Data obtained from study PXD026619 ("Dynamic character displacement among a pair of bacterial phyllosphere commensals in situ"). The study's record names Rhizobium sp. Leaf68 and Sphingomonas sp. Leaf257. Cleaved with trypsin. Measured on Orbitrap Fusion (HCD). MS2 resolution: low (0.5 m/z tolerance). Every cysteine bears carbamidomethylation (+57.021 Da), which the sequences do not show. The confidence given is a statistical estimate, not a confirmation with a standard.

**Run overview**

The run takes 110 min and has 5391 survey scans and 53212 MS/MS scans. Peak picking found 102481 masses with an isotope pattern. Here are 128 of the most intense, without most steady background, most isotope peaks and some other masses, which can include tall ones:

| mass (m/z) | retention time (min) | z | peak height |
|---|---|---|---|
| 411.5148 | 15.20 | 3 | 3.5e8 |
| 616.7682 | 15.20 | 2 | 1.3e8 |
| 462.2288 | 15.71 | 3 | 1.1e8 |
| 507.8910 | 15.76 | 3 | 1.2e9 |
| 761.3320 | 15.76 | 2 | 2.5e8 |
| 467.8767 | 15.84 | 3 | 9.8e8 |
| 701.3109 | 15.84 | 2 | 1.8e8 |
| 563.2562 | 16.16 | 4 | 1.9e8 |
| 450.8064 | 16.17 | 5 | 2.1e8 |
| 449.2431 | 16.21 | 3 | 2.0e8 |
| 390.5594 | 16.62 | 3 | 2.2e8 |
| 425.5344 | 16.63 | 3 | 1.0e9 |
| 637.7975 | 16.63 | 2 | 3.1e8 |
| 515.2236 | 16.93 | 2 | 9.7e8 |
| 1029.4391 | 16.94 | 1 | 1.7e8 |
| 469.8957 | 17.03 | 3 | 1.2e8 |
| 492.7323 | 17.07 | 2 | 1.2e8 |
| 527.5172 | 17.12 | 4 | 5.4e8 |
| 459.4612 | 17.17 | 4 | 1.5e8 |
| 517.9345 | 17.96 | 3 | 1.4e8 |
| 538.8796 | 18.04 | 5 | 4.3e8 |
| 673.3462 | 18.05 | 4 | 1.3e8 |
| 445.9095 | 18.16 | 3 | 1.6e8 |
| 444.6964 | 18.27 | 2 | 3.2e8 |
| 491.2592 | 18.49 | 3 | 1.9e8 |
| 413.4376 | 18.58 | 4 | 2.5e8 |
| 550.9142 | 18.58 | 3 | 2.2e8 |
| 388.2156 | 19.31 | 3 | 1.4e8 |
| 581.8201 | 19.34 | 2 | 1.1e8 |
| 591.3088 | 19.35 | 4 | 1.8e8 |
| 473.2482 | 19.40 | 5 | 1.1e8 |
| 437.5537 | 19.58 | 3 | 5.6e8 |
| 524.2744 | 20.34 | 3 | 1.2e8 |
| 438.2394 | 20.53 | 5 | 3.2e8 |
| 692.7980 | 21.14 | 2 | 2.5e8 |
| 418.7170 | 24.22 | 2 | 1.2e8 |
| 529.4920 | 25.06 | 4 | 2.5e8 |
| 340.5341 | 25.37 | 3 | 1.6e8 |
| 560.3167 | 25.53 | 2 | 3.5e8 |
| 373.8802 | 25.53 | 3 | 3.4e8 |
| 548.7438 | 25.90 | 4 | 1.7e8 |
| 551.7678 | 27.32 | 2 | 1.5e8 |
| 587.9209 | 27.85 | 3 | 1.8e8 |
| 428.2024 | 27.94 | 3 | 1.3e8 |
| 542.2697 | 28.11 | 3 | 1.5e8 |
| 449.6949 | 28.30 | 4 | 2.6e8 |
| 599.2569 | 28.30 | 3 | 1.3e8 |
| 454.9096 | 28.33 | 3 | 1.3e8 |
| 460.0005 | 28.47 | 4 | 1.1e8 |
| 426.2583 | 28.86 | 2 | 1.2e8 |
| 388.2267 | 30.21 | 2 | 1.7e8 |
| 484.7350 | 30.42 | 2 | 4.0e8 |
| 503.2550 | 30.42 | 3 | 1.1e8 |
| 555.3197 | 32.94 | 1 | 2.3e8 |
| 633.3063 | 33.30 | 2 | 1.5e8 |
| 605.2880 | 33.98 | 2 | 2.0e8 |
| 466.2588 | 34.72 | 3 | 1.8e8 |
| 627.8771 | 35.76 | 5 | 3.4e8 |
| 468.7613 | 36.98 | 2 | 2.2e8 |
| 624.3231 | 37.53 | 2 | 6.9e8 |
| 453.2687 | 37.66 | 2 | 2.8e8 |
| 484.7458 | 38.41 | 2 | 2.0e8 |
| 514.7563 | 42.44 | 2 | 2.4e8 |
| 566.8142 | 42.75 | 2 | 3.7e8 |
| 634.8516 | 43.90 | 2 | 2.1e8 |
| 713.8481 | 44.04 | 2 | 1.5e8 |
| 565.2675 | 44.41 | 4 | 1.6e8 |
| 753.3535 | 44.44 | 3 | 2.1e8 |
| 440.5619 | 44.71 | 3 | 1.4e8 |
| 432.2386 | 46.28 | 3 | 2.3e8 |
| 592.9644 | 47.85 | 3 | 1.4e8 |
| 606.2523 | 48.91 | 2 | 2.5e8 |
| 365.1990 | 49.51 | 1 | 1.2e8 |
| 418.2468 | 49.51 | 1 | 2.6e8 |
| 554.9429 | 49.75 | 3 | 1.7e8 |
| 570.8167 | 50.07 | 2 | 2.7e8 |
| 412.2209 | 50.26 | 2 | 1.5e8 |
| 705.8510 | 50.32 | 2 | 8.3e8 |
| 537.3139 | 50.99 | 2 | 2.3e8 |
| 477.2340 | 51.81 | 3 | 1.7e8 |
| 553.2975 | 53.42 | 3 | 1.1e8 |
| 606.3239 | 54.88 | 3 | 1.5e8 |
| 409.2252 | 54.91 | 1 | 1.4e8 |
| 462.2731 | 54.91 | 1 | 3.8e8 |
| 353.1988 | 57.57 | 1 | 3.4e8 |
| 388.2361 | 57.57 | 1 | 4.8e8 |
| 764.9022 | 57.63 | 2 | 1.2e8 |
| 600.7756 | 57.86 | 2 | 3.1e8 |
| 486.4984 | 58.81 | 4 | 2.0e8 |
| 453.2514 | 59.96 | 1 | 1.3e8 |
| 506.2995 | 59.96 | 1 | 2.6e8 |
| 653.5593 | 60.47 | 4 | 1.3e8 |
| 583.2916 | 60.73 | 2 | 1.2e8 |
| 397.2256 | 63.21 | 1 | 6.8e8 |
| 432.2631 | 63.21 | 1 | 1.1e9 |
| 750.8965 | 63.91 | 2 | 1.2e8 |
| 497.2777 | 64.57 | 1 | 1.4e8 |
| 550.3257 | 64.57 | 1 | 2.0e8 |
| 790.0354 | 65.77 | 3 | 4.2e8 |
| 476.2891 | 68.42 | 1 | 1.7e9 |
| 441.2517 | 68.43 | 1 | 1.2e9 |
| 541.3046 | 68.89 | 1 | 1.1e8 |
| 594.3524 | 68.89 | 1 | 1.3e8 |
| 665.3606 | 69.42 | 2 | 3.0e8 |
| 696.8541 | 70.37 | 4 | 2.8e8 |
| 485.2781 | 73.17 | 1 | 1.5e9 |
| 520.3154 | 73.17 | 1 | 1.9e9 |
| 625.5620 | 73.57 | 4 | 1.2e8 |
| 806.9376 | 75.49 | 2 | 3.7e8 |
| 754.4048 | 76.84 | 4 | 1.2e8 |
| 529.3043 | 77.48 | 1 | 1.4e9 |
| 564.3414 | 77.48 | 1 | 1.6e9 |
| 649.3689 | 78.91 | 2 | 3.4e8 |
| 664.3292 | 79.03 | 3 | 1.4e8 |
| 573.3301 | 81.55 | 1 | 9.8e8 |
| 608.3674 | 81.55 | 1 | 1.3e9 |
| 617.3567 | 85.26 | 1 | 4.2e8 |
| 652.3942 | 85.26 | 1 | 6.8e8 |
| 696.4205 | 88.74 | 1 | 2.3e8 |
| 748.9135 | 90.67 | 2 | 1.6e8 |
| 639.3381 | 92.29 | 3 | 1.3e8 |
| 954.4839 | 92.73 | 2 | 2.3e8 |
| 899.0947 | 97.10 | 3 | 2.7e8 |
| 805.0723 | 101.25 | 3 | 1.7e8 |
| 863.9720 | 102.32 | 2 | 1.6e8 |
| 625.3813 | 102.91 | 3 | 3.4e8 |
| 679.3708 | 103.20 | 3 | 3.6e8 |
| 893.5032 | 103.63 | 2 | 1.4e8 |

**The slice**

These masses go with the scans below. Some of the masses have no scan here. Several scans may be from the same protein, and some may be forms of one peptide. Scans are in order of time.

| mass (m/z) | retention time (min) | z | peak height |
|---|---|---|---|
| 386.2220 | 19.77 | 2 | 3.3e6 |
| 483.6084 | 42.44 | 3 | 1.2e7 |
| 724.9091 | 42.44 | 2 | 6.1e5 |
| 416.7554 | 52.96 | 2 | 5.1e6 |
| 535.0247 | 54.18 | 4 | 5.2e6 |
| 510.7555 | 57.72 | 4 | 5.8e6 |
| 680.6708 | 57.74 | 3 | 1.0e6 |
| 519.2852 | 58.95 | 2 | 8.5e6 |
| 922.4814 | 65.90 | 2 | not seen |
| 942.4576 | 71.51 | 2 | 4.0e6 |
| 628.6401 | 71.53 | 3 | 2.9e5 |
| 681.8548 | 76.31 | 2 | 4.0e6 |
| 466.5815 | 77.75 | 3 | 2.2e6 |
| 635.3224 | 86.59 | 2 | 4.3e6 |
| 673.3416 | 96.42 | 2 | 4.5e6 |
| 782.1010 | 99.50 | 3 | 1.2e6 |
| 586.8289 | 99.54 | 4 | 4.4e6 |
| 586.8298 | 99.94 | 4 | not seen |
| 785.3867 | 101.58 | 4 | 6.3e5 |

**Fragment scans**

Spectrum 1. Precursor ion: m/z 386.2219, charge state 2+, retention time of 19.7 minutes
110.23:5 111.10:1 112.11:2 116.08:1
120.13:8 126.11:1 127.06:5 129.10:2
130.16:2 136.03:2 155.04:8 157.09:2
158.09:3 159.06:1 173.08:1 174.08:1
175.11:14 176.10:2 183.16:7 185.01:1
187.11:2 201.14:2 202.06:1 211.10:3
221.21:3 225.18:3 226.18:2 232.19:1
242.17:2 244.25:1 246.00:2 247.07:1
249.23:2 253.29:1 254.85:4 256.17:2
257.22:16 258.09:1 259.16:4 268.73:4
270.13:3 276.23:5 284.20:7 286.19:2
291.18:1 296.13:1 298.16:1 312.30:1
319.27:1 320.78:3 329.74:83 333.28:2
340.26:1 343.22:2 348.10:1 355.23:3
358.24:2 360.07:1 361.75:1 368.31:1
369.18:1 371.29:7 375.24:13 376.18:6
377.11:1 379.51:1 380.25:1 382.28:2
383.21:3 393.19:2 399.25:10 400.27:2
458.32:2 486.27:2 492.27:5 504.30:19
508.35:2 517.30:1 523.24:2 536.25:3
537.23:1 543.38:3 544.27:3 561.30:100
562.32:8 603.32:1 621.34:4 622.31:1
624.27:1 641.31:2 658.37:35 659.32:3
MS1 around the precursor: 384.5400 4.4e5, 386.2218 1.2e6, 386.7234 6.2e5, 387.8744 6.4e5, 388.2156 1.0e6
Assigned peaks: 175.11 [y1 +R], 276.23 [y2 +T], 375.24 [y3 +V], 504.30 [y4 +E], 561.30 [y5 +G], 658.37 [y6 +P], 329.74 [y6++], 211.10 [b2 +IP], 157.09 [y1-H2O], 158.09 [y1-NH3], 259.16 [y2-NH3], 358.24 [y3-NH3], 543.38 [y5-H2O], 183.16 [a2], 562.32 [y5 iso1], 659.32 [y6 iso1]
Top candidate: IPGEVTR
Confidence: 0.95

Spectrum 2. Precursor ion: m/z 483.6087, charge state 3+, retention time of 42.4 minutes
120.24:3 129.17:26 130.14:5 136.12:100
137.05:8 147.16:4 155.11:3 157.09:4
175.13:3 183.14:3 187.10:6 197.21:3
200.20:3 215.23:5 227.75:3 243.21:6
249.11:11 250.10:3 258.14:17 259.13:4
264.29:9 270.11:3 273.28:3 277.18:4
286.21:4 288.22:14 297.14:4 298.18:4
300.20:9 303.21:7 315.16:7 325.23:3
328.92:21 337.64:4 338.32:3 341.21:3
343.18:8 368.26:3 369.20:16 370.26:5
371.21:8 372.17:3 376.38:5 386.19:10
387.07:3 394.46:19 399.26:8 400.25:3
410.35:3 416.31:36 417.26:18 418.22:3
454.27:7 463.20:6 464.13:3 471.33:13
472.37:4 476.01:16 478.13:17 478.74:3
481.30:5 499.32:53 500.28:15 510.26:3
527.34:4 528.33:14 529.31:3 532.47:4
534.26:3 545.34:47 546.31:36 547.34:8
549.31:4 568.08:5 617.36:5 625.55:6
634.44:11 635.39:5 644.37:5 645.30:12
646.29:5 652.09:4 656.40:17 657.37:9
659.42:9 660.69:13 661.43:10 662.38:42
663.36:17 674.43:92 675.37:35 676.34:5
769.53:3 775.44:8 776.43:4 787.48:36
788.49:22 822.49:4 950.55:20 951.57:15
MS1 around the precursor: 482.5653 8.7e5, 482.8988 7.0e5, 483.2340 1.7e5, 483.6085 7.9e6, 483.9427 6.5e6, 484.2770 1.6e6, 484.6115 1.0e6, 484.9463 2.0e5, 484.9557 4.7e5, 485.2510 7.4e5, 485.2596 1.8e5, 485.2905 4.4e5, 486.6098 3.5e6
Assigned peaks: 147.16 [y1 +K], 303.21 [y2 +R], 416.31 [y3 +I], 545.34 [y4 +E], 674.43 [y5 +E], 787.48 [y6 +L], 394.46 [y6++], 950.55 [y7 +Y], 476.01 [y7++], 532.47 [y8++ +I], 200.20 [b2 +KA], 315.16 [b3 +D], 386.19 [b4 +A], 499.32 [b5 +I], 662.38 [b6 +Y], 775.44 [b7 +L], 129.17 [y1-H2O], 286.21 [y2-NH3], 399.26 [y3-NH3], 527.34 [y4-H2O], 528.33 [y4-NH3], 656.40 [y5-H2O], 183.14 [b2-NH3], 297.14 [b3-H2O], 368.26 [b4-H2O], 369.20 [b4-NH3], 481.30 [b5-H2O], 644.37 [b6-H2O], 645.30 [b6-NH3], 471.33 [a5], 136.12 [imm(Y)], 370.26 [b4-NH3 iso1], 387.07 [b4 iso1], 500.28 [b5 iso1], 529.31 [y4-NH3 iso1], 646.29 [b6-NH3 iso1], 663.36 [b6 iso1], 675.37 [y5 iso1], 776.43 [b7 iso1], 788.49 [y6 iso1], 951.57 [y7 iso1]
Top candidate: KADAIYLEEIRK
Confidence: 0.99

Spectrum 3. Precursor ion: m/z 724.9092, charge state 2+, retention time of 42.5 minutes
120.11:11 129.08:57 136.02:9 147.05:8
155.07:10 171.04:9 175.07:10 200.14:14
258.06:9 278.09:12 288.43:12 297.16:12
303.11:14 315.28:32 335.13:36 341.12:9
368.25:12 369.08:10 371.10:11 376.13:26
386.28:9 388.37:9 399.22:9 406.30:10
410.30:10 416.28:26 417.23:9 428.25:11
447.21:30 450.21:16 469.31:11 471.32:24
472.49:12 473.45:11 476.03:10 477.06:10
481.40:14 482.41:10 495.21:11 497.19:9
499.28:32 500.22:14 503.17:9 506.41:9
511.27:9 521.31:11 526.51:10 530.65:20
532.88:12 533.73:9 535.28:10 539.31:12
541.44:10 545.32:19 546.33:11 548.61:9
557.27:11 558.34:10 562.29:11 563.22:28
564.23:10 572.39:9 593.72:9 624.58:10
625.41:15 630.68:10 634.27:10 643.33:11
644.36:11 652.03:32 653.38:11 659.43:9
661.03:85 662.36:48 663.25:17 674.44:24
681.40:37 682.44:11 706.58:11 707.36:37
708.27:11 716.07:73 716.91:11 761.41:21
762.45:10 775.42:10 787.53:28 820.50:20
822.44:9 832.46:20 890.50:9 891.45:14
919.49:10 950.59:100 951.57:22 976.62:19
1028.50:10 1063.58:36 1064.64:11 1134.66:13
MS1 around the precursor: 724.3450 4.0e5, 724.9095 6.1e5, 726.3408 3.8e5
The same neutral mass as scan 2, at another charge and at about the same time. Recurring here: that scan's b7, y1, y2, y3, y4, y5, y6 and y7.
Assigned peaks: 147.05 [y1 +K], 303.11 [y2 +R], 416.28 [y3 +I], 545.32 [y4 +E], 674.44 [y5 +E], 787.53 [y6 +L], 950.59 [y7 +Y], 1063.58 [y8 +I], 1134.66 [y9 +A], 661.03 [y11++ +AD], 200.14 [b2 +KA], 315.28 [b3 +D], 386.28 [b4 +A], 499.28 [b5 +I], 662.36 [b6 +Y], 775.42 [b7 +L], 129.08 [y1-H2O], 297.16 [b3-H2O], 368.25 [b4-H2O], 644.36 [b6-H2O], 471.32 [a5], 652.03 [b11++ or y11-H2O++], 716.07 [precursor-H2O++], 136.02 [imm(Y)], 417.23 [y3 iso1], 500.22 [b5 iso1], 663.25 [b6 iso1], 951.57 [y7 iso1], 1064.64 [y8 iso1]
Top candidate: KADAIYLEEIRK
Confidence: 0.99

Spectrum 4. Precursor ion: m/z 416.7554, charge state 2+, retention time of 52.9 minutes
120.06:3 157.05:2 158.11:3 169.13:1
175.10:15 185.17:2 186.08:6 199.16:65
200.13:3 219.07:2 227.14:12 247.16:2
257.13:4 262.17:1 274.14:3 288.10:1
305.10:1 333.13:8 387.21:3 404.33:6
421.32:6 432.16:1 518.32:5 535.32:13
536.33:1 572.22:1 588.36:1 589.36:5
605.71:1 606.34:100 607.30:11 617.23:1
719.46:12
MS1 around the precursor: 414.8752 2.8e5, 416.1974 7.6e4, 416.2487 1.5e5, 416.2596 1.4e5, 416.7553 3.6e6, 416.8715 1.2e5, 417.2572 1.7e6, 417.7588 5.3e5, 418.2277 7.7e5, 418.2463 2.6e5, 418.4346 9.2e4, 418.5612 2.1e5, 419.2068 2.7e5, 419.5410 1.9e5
Assigned peaks: 175.10 [y1 +R], 274.14 [y2 +V], 421.32 [y3 +F], 535.32 [y4 +N], 606.34 [y5 +A], 719.46 [y6 +I], 227.14 [b2 +LI], 158.11 [y1-NH3], 257.13 [y2-NH3], 404.33 [y3-NH3], 518.32 [y4-NH3], 589.36 [y5-NH3], 199.16 [a2], 120.06 [imm(F)], 536.33 [y4 iso1], 607.30 [y5 iso1]
Top candidate: LIANFVR
Confidence: 0.85
Other candidates: LLANFVR (0.15)

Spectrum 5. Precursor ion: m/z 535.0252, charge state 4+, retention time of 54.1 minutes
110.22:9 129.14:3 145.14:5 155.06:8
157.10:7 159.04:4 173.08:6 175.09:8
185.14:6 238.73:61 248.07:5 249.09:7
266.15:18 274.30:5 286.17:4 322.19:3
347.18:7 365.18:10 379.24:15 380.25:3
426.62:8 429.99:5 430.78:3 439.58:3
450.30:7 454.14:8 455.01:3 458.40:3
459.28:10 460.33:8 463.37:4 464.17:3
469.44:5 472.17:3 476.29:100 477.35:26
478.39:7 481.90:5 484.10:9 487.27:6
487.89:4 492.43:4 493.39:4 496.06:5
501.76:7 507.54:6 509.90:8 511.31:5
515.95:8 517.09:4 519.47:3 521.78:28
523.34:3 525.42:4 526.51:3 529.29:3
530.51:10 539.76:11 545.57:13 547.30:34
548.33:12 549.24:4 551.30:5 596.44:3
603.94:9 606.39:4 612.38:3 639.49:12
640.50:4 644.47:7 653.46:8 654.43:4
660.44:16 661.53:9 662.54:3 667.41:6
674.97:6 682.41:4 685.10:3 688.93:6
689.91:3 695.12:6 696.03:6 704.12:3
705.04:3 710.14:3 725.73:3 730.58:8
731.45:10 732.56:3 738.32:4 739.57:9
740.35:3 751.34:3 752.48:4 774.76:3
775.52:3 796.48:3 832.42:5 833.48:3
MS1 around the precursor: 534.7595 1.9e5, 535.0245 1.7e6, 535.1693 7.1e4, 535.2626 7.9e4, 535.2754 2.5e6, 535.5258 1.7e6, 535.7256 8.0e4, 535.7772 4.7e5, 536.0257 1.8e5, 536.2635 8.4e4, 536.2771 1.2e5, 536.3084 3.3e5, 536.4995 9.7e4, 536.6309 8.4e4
Assigned peaks: 175.09 [y1 +R], 322.19 [y2 +F], 379.24 [y3 +G], 476.29 [y4 +P], 238.73 [y4++], 547.30 [y5 +A], 660.44 [y6 +L], 731.45 [y7 +A], 832.42 [y8 +T], 266.15 [b2 +HQ], 365.18 [b3 +V], 551.30 [b4 +W], 682.41 [b5 +M], 539.76 [b9++], 603.94 [b10++ +K], 653.46 [b11++ +V], 739.57 [b13++ +TA], 459.28 [y4-NH3], 159.04 [imm(W)], 380.25 [y3 iso1], 477.35 [y4 iso1], 548.33 [y5 iso1], 661.53 [y6 iso1], 732.56 [y7 iso1], 833.48 [y8 iso1]
Top candidate: HQVWMSHGDKVTALAPGFR
Confidence: 0.99

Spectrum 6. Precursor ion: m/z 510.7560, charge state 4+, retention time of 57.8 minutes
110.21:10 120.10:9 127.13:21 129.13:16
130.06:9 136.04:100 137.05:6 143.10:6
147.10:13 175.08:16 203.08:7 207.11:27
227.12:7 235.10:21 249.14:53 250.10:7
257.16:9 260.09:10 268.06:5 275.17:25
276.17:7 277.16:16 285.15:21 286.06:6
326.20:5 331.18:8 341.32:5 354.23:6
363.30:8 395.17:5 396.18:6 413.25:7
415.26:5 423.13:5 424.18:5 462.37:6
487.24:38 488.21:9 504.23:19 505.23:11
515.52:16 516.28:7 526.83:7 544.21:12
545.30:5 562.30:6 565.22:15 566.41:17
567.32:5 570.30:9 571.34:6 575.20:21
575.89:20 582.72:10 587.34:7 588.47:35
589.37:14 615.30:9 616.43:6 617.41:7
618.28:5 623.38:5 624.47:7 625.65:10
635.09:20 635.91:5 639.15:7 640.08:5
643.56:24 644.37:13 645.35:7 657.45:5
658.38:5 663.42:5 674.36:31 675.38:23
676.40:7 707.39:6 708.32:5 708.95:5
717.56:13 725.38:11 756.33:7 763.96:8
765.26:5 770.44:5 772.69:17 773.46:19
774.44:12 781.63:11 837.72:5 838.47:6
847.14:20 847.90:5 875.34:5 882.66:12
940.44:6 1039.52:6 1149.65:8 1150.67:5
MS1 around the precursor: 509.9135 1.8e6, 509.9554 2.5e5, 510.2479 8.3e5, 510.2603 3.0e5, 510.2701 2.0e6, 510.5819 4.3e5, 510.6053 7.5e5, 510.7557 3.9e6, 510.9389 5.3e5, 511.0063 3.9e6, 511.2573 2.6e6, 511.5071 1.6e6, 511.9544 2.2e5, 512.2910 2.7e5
Assigned peaks: 147.10 [y1 +K], 275.17 [y3 +GA], 487.24 [y5 +PD], 588.47 [y6 +T], 725.38 [y7 +H], 363.30 [y7++], 462.37 [y9++ +VV], 526.83 [y10++ +E], 1149.65 [y11 +P], 575.20 [y11++], 717.56 [y13++ +FH], 781.63 [y14++ +Q], 847.14 [y15++ +M], 565.22 [y15+++], 882.66 [y16++ +A], 277.16 [b2 +IY], 658.38 [b11++], 129.13 [y1-H2O], 257.16 [y3-H2O], 570.30 [y6-H2O], 707.39 [y7-H2O], 566.41 [y11-H2O++], 249.14 [a2], 110.21 [imm(H)], 120.10 [imm(F)], 136.04 [imm(Y)], 488.21 [y5 iso1], 589.37 [y6 iso1], 1150.67 [y11 iso1]
Top candidate: IYAMQFHPEVVHTPDGAK
Confidence: 0.99

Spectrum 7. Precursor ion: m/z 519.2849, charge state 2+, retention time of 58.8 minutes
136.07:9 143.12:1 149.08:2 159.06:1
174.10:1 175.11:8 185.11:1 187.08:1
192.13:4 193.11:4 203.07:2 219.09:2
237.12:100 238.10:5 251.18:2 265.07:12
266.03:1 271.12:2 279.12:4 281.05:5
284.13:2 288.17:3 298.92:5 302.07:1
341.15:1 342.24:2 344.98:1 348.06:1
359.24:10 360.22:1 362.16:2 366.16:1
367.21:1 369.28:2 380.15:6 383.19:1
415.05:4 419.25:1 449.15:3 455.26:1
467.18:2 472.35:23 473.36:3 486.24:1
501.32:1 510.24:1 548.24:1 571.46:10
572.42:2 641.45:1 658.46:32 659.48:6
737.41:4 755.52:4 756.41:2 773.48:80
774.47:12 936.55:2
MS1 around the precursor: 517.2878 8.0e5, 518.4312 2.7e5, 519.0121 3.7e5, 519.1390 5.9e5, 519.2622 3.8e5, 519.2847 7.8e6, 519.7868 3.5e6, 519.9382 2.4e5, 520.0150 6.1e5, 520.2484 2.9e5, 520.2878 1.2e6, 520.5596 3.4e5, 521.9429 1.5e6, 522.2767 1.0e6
Assigned peaks: 175.11 [y1 +R], 288.17 [y2 +L], 359.24 [y3 +A], 472.35 [y4 +L], 571.46 [y5 +V], 658.46 [y6 +S], 773.48 [y7 +D], 936.55 [y8 +Y], 265.07 [b2 +TY], 380.15 [b3 +D], 755.52 [y7-H2O], 449.15 [b4-H2O], 237.12 [a2], 136.07 [imm(Y)], 360.22 [y3 iso1], 473.36 [y4 iso1], 572.42 [y5 iso1], 659.48 [y6 iso1], 774.47 [y7 iso1]
Top candidate: TYDSVLALR
Confidence: 0.99

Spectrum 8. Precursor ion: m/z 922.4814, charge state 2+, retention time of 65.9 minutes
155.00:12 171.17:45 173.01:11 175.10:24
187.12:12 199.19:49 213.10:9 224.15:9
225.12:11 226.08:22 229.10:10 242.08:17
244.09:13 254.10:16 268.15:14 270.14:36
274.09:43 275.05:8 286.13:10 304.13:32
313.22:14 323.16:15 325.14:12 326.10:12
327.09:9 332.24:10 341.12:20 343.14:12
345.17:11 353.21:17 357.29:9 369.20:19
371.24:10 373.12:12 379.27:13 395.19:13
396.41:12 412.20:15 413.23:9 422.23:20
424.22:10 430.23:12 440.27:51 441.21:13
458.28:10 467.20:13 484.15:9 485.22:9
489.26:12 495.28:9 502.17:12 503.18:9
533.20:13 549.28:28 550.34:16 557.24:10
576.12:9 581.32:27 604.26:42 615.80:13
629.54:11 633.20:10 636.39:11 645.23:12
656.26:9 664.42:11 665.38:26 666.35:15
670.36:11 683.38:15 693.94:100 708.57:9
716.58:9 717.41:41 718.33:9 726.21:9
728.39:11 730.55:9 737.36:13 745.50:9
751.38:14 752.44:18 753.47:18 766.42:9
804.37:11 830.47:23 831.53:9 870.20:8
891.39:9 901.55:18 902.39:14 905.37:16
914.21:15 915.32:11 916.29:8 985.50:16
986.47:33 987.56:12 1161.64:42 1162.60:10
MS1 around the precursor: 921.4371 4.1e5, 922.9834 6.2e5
Assigned peaks: 175.10 [y1 +R], 304.13 [y2 +E], 533.20 [y4 +ND], 604.26 [y5 +A], 717.41 [y6 +I], 830.47 [y7 +I], 901.55 [y8 +A], 1161.64 [y10 +PY], 693.94 [y13++ +PGA], 199.19 [b2 +VV], 270.14 [b3 +A], 371.24 [b4 +T], 458.28 [b5 +S], 683.38 [b8 +PGA], 286.13 [y2-H2O], 353.21 [b4-H2O], 440.27 [b5-H2O], 665.38 [b8-H2O], 171.17 [a2], 441.21 [b5-H2O iso1], 718.33 [y6 iso1], 831.53 [y7 iso1], 1162.60 [y10 iso1]
Top candidate: VVATSPGAPYAIIANDER
Confidence: 0.99

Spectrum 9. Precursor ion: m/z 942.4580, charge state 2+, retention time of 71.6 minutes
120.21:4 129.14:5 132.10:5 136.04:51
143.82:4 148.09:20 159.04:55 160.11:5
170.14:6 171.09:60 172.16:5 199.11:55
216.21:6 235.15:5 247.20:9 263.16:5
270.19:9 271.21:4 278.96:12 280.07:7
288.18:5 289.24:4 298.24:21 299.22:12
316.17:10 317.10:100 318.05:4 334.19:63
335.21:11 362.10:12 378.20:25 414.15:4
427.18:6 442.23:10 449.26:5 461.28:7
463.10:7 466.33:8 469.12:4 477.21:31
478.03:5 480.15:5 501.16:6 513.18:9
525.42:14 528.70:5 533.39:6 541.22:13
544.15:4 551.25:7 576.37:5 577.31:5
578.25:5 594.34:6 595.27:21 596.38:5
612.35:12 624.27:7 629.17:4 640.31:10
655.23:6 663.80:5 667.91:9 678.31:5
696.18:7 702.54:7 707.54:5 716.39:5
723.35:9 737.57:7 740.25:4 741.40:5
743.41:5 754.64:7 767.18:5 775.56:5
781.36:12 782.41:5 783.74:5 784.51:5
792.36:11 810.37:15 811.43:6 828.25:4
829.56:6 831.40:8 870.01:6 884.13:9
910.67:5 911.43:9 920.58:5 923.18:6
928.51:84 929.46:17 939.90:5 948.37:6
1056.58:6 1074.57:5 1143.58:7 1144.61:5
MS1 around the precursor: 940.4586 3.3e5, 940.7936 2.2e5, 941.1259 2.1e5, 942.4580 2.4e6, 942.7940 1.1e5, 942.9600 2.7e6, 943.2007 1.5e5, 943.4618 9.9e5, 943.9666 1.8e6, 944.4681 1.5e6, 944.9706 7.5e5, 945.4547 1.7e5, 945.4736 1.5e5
Assigned peaks: 148.09 [y1 +E], 463.10 [y3 +EW], 576.37 [y4 +I], 831.40 [y7 +PGT], 928.51 [y8 +P], 1056.58 [y9 +K], 1143.58 [y10 +S], 199.11 [b2 +VV], 362.10 [b3 +Y], 477.21 [b4 +D], 640.31 [b5 +Y], 741.40 [b6 +T], 316.17 [y2-H2O], 317.10 [y2-NH3], 716.39 [y6-H2O], 884.13 [y15-H2O++], 723.35 [b6-H2O], 810.37 [b7-H2O], 171.09 [a2], 449.26 [a4], 612.35 [a5], 334.19 [y2 or a3], 136.04 [imm(Y)], 159.04 [imm(W)], 478.03 [b4 iso1], 811.43 [b7-H2O iso1], 929.46 [y8 iso1], 1144.61 [y10 iso1]
Top candidate: VVYDYTSKPPGTIEWE
Confidence: 0.99

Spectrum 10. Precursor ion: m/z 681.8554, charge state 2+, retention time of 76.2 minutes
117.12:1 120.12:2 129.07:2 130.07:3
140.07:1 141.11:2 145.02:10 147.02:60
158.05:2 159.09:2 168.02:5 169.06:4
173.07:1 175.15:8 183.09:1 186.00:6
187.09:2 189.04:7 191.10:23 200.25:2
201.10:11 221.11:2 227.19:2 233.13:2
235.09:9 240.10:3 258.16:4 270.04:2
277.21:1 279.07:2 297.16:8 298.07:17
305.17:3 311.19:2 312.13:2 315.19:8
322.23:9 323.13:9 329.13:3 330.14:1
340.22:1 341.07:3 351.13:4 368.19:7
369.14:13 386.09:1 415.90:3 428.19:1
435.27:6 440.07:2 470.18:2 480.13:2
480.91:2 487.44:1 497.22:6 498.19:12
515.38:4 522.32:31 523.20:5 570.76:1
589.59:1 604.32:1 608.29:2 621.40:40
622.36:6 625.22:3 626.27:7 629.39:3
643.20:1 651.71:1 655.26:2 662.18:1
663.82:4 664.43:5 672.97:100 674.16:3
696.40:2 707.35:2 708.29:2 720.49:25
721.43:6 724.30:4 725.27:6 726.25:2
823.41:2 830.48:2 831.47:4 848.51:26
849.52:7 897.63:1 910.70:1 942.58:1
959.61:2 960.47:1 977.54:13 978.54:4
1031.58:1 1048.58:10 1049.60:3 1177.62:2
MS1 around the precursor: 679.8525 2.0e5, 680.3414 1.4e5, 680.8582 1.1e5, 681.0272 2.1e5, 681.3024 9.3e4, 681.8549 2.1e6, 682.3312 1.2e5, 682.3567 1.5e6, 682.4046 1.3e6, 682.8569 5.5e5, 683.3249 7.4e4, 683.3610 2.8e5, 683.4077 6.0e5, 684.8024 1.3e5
Assigned peaks: 175.15 [y1 +R], 322.23 [y2 +F], 435.27 [y3 +L], 522.32 [y4 +S], 621.40 [y5 +V], 720.49 [y6 +V], 848.51 [y7 +Q], 977.54 [y8 +E], 1048.58 [y9 +A], 186.00 [b2 +QG], 315.19 [b3 +E], 515.38 [b5 +AE], 305.17 [y2-NH3], 831.47 [y7-NH3], 168.02 [b2-H2O], 297.16 [b3-H2O], 298.07 [b3-NH3], 368.19 [b4-H2O], 369.14 [b4-NH3], 497.22 [b5-H2O], 498.19 [b5-NH3], 625.22 [b6-H2O], 626.27 [b6-NH3], 724.30 [b7-H2O], 725.27 [b7-NH3], 672.97 [precursor-H2O++], 120.12 [imm(F)], 523.20 [y4 iso1], 622.36 [y5 iso1], 721.43 [y6 iso1], 726.25 [b7-NH3 iso1], 849.52 [y7 iso1], 978.54 [y8 iso1], 1049.60 [y9 iso1]
Top candidate: QGEAEQVVSLFR
Confidence: 0.99

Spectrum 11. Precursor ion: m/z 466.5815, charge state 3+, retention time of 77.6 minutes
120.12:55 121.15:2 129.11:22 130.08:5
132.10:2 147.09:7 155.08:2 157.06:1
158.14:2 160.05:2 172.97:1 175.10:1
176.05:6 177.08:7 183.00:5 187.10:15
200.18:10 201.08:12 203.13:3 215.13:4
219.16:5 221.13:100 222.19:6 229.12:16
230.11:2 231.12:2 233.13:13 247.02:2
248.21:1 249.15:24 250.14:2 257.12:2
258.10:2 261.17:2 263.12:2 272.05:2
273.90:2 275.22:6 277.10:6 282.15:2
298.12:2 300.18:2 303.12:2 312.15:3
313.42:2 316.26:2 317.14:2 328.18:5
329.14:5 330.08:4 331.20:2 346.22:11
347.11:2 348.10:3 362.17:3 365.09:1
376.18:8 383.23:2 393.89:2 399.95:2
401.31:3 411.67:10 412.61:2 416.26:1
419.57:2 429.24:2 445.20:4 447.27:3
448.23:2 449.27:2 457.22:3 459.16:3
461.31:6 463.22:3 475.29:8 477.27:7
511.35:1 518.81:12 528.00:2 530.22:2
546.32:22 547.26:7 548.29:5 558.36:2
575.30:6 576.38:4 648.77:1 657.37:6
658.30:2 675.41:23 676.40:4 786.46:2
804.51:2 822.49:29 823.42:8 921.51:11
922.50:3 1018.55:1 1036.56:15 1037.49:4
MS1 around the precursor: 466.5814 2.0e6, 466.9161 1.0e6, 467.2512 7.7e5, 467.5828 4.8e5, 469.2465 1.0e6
Assigned peaks: 147.09 [y1 +K], 275.22 [y2 +K], 346.22 [y3 +A], 475.29 [y4 +E], 546.32 [y5 +A], 675.41 [y6 +E], 822.49 [y7 +F], 411.67 [y7++], 921.51 [y8 +V], 461.31 [y8++], 1036.56 [y9 +D], 518.81 [y9++], 575.30 [y10++ +I], 249.15 [b2 +TF], 477.27 [b4 +ID], 129.11 [y1-H2O], 657.37 [y6-H2O], 231.12 [b2-H2O], 558.36 [b5-H2O], 221.13 [a2], 120.12 [imm(F)], 547.26 [y5 iso1], 658.30 [y6-H2O iso1], 676.40 [y6 iso1], 823.42 [y7 iso1], 922.50 [y8 iso1], 1037.49 [y9 iso1]
Top candidate: TFIDVFEAEAKK
Confidence: 0.99

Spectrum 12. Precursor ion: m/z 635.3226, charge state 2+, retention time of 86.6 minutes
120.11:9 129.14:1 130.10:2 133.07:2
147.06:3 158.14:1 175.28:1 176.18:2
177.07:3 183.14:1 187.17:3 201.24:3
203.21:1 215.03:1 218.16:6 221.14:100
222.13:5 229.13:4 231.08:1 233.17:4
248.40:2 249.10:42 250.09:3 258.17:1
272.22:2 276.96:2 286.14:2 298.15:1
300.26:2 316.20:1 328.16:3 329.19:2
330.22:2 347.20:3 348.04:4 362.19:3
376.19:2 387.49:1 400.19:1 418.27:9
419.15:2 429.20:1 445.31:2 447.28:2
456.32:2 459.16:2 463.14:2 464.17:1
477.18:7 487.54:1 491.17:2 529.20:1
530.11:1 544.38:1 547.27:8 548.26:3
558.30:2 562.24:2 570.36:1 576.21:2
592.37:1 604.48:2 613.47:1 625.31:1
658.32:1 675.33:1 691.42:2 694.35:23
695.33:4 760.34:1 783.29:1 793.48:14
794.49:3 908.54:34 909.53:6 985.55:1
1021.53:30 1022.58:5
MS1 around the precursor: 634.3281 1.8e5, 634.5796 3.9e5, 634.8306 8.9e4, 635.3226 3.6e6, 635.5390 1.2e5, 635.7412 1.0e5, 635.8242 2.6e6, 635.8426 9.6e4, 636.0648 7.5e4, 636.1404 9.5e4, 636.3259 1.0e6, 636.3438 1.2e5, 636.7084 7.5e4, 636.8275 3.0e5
Against scan 11, the neutral mass is about 128.09 Da lighter. Recurring here: that scan's b2, b4 and y1. Shifted by that mass: that scan's y3 to 218.16 (y2 here), y4 to 347.20 (y3 here), y5 to 418.27 (y4 here), y6 to 547.27 (y5 here), y7 to 694.35 (y6 here).
Assigned peaks: 147.06 [y1 +K], 218.16 [y2 +A], 347.20 [y3 +E], 418.27 [y4 +A], 547.27 [y5 +E], 694.35 [y6 +F], 793.48 [y7 +V], 908.54 [y8 +D], 1021.53 [y9 +I], 249.10 [b2 +TF], 362.19 [b3 +I], 477.18 [b4 +D], 130.10 [y1-NH3], 558.30 [b5-H2O], 221.14 [a2], 120.11 [imm(F)], 419.15 [y4 iso1], 548.26 [y5 iso1], 794.49 [y7 iso1], 909.53 [y8 iso1], 1022.58 [y9 iso1]
Top candidate: TFIDVFEAEAK
Confidence: 0.99

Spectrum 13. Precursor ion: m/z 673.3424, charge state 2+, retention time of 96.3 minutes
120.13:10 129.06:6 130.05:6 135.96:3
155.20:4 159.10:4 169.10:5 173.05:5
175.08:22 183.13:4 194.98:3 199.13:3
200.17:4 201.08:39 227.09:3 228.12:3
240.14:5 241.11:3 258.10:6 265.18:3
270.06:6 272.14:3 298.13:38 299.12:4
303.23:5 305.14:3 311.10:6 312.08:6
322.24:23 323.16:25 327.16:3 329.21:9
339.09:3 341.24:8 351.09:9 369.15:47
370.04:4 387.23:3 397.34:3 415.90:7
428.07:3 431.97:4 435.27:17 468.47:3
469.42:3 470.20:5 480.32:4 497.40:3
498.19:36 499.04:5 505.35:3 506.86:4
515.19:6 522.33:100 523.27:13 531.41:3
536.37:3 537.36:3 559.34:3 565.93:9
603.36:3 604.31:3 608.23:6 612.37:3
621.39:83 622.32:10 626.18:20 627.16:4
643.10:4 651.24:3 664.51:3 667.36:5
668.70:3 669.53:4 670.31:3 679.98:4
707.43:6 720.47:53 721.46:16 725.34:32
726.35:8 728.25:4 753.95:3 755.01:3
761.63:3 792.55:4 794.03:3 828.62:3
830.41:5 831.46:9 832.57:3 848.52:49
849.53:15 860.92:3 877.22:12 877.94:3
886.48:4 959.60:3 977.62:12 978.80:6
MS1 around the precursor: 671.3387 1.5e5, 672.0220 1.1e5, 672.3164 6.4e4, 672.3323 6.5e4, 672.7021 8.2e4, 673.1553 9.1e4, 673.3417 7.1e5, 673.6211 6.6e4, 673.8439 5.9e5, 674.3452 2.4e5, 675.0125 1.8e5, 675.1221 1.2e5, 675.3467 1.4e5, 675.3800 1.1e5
Against scan 10, this peptide measures about 17.03 Da lighter. Shared peaks include that scan's y1, y2, y3, y4, y5, y6, y7 and y8. Moved by the same mass: scan 10's b2 to 169.10, b3 to 298.13, b5 to 498.19.
Assigned peaks: 175.08 [y1 +R], 322.24 [y2 +F], 435.27 [y3 +L], 522.33 [y4 +S], 621.39 [y5 +V], 720.47 [y6 +V], 848.52 [y7 +Q], 977.62 [y8 +E], 169.10 [b2 +[-17.0265]-QG], 298.13 [b3 +E], 369.15 [b4 +A], 498.19 [b5 +E], 626.18 [b6 +Q], 725.34 [b7 +V], 305.14 [y2-NH3], 603.36 [y5-H2O], 831.46 [y7-NH3], 959.60 [y8-H2O], 351.09 [b4-H2O], 608.23 [b6-H2O], 270.06 [a3], 341.24 [a4], 470.20 [a5], 120.13 [imm(F)], 370.04 [b4 iso1], 499.04 [b5 iso1], 523.27 [y4 iso1], 622.32 [y5 iso1], 627.16 [b6 iso1], 721.46 [y6 iso1], 726.35 [b7 iso1], 832.57 [y7-NH3 iso1], 849.53 [y7 iso1], 978.80 [y8 iso1]
Top candidate: [-17.0265]-QGEAEQVVSLFR
Confidence: 0.99

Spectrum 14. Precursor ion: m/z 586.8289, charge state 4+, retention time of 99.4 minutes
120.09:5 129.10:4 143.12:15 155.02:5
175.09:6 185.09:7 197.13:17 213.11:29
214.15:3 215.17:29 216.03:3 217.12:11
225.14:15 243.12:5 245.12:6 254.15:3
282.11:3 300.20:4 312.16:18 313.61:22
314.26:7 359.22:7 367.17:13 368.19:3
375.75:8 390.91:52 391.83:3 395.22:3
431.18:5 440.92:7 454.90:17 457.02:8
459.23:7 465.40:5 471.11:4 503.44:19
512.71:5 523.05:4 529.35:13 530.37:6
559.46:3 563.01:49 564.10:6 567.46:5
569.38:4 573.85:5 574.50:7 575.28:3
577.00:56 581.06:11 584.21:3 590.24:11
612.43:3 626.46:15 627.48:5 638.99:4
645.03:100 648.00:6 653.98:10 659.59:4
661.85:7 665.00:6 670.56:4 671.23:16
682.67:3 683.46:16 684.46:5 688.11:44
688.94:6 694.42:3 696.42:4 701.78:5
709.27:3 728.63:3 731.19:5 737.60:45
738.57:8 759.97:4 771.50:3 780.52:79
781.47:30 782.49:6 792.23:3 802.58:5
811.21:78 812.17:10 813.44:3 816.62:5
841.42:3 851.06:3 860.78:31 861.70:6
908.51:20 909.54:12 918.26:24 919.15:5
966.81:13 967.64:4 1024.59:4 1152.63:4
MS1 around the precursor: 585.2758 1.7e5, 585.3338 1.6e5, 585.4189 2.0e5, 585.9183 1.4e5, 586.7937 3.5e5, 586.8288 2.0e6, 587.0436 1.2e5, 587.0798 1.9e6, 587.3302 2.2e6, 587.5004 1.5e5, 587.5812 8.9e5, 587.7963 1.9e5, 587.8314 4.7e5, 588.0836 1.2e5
Assigned peaks: 175.09 [y1 +R], 359.22 [y3 +AI], 529.35 [y5 +GL], 626.46 [y6 +P], 683.46 [y7 +G], 780.52 [y8 +P], 390.91 [y8++], 1024.59 [y10 +PF], 659.59 [y12++ +RH], 688.11 [y13++ +G], 737.60 [y14++ +V], 811.21 [y15++ +F], 860.78 [y16++ +V], 918.26 [y17++ +D], 966.81 [y18++ +P], 645.03 [y18+++], 243.12 [b2 +EL], 300.20 [b3 +G], 908.51 [b17++], 225.14 [b2-H2O], 395.22 [b4-H2O], 215.17 [a2], 313.61 [y6++ or b6++], 120.09 [imm(F)], 530.37 [y5 iso1], 627.48 [y6 iso1], 684.46 [y7 iso1], 781.47 [y8 iso1]
Top candidate: ELGLPDVFVGRHPFPGPGLAIR
Confidence: 0.99

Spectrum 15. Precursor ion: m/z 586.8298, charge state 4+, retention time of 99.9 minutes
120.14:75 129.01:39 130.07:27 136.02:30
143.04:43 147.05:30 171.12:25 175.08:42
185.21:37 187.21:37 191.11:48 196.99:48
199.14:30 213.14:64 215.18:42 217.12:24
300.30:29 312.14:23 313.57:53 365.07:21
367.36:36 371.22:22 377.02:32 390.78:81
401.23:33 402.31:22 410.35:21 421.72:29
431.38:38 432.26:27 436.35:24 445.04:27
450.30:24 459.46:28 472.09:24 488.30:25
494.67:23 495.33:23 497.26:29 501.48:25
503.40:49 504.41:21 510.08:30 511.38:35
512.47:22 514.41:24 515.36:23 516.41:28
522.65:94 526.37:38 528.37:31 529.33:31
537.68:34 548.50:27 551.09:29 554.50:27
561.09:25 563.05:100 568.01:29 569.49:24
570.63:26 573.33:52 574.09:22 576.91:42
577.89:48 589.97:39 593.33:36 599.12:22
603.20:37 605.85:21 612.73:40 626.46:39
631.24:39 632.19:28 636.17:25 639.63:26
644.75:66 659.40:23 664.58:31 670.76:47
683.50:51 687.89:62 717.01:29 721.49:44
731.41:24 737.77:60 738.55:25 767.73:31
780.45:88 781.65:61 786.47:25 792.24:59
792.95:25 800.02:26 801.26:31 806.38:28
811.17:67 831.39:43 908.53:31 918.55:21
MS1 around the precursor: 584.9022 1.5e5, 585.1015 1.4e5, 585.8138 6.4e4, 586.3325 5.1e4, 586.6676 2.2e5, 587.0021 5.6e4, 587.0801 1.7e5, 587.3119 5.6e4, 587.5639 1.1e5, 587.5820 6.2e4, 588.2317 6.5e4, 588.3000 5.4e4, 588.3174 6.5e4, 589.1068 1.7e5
Same precursor as scan 14. The peaks in common include that scan's y5, y6, y7, y8, y12++, y13++, y14++ and y15++.
Assigned peaks: 175.08 [y1 +R], 529.33 [y5], 626.46 [y6 +P], 683.50 [y7 +G], 780.45 [y8 +P], 659.40 [y12++], 687.89 [y13++ +G], 737.77 [y14++ +V], 811.17 [y15++ +F], 300.30 [b3 +ELG], 510.08 [b5 +LP], 831.39 [b15++], 908.53 [b17++ +GP], 215.18 [a2], 120.14 [imm(F)]
Top candidate: ELGLPDVFVGRHPFPGPGLAIR
Confidence: 0.99

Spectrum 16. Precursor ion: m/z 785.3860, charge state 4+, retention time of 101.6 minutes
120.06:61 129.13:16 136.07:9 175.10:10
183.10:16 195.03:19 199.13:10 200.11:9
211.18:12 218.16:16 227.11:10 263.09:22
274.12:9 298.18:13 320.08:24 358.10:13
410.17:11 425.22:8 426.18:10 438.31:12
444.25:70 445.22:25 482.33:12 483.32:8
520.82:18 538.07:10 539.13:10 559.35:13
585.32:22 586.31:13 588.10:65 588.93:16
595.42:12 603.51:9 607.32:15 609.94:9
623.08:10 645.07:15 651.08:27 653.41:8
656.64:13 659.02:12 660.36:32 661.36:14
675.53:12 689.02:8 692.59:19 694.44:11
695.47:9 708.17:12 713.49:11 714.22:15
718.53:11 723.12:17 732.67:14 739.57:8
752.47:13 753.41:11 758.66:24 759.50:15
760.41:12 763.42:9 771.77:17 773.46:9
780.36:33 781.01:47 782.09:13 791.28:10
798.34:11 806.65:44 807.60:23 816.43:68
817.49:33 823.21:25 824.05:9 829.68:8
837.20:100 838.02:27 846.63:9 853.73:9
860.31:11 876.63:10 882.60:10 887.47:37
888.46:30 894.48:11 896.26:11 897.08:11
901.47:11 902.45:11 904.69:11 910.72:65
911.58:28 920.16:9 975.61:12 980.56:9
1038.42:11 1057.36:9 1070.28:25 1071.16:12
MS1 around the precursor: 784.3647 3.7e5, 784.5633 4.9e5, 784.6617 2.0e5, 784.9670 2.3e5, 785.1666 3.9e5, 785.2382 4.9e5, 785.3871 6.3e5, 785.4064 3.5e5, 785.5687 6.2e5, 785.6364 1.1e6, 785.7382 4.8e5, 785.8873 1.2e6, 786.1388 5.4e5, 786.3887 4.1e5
Assigned peaks: 218.16 [y2 +AK], 444.25 [y4 +PE], 559.35 [y5 +D], 660.36 [y6 +T], 816.43 [y8 +GV], 887.47 [y9 +A], 195.03 [b2 +GH], 358.10 [b3 +Y], 585.32 [b5 +NI], 894.48 [b8 +PLV], 659.02 [b12++], 723.12 [b13++ +Q], 780.36 [b14++ +D], 837.20 [b15++ +L], 910.72 [b16++ +F], 1070.28 [b19++ +M[+15.9949]DG], 129.13 [y1-H2O], 120.06 [imm(F)], 136.07 [imm(Y)], 445.22 [y4 iso1], 661.36 [y6 iso1], 817.49 [y8 iso1]
Top candidate: GHYNIPLVHVDAQDLFM[+15.9949]DGLAGVTDPEAK
Confidence: 0.99

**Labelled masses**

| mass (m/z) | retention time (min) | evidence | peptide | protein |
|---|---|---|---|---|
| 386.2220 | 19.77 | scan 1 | IPGEVTR | guaA |
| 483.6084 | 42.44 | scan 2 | KADAIYLEEIRK | guaA |
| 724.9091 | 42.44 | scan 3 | KADAIYLEEIRK | guaA |
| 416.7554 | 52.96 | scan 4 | LIANFVR | guaA |
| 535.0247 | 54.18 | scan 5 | HQVWMSHGDKVTALAPGFR | guaA |
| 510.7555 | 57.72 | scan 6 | IYAMQFHPEVVHTPDGAK | guaA |
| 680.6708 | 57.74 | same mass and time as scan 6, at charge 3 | IYAMQFHPEVVHTPDGAK | guaA |
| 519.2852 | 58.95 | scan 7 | TYDSVLALR | guaA |
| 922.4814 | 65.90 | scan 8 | VVATSPGAPYAIIANDER | guaA |
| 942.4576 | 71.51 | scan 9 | VVYDYTSKPPGTIEWE | guaA |
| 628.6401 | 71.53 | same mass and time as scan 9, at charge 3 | VVYDYTSKPPGTIEWE | guaA |
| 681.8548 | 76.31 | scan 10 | QGEAEQVVSLFR | guaA |
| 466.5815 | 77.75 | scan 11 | TFIDVFEAEAKK | guaA |
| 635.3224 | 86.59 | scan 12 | TFIDVFEAEAK | guaA |
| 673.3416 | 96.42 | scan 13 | [-17.0265]-QGEAEQVVSLFR | guaA |
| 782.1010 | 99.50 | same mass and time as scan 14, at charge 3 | ELGLPDVFVGRHPFPGPGLAIR | a variant or close relative of guaA |
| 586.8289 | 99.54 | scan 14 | ELGLPDVFVGRHPFPGPGLAIR | a variant or close relative of guaA |
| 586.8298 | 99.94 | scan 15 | ELGLPDVFVGRHPFPGPGLAIR | a variant or close relative of guaA |
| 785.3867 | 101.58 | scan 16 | GHYNIPLVHVDAQDLFM[+15.9949]DGLAGVTDPEAK | guaA |

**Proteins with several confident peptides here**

- Scans 1, 2, 3, 4, 5, 6, 7, 8, 9, 10, 11, 12, 13, 14, 15 and 16: 13 peptides of GMP synthase [glutamine-hydrolyzing] (guaA, A0ABU5LQ62, Sphingomonas sanguinis) or of its close relatives.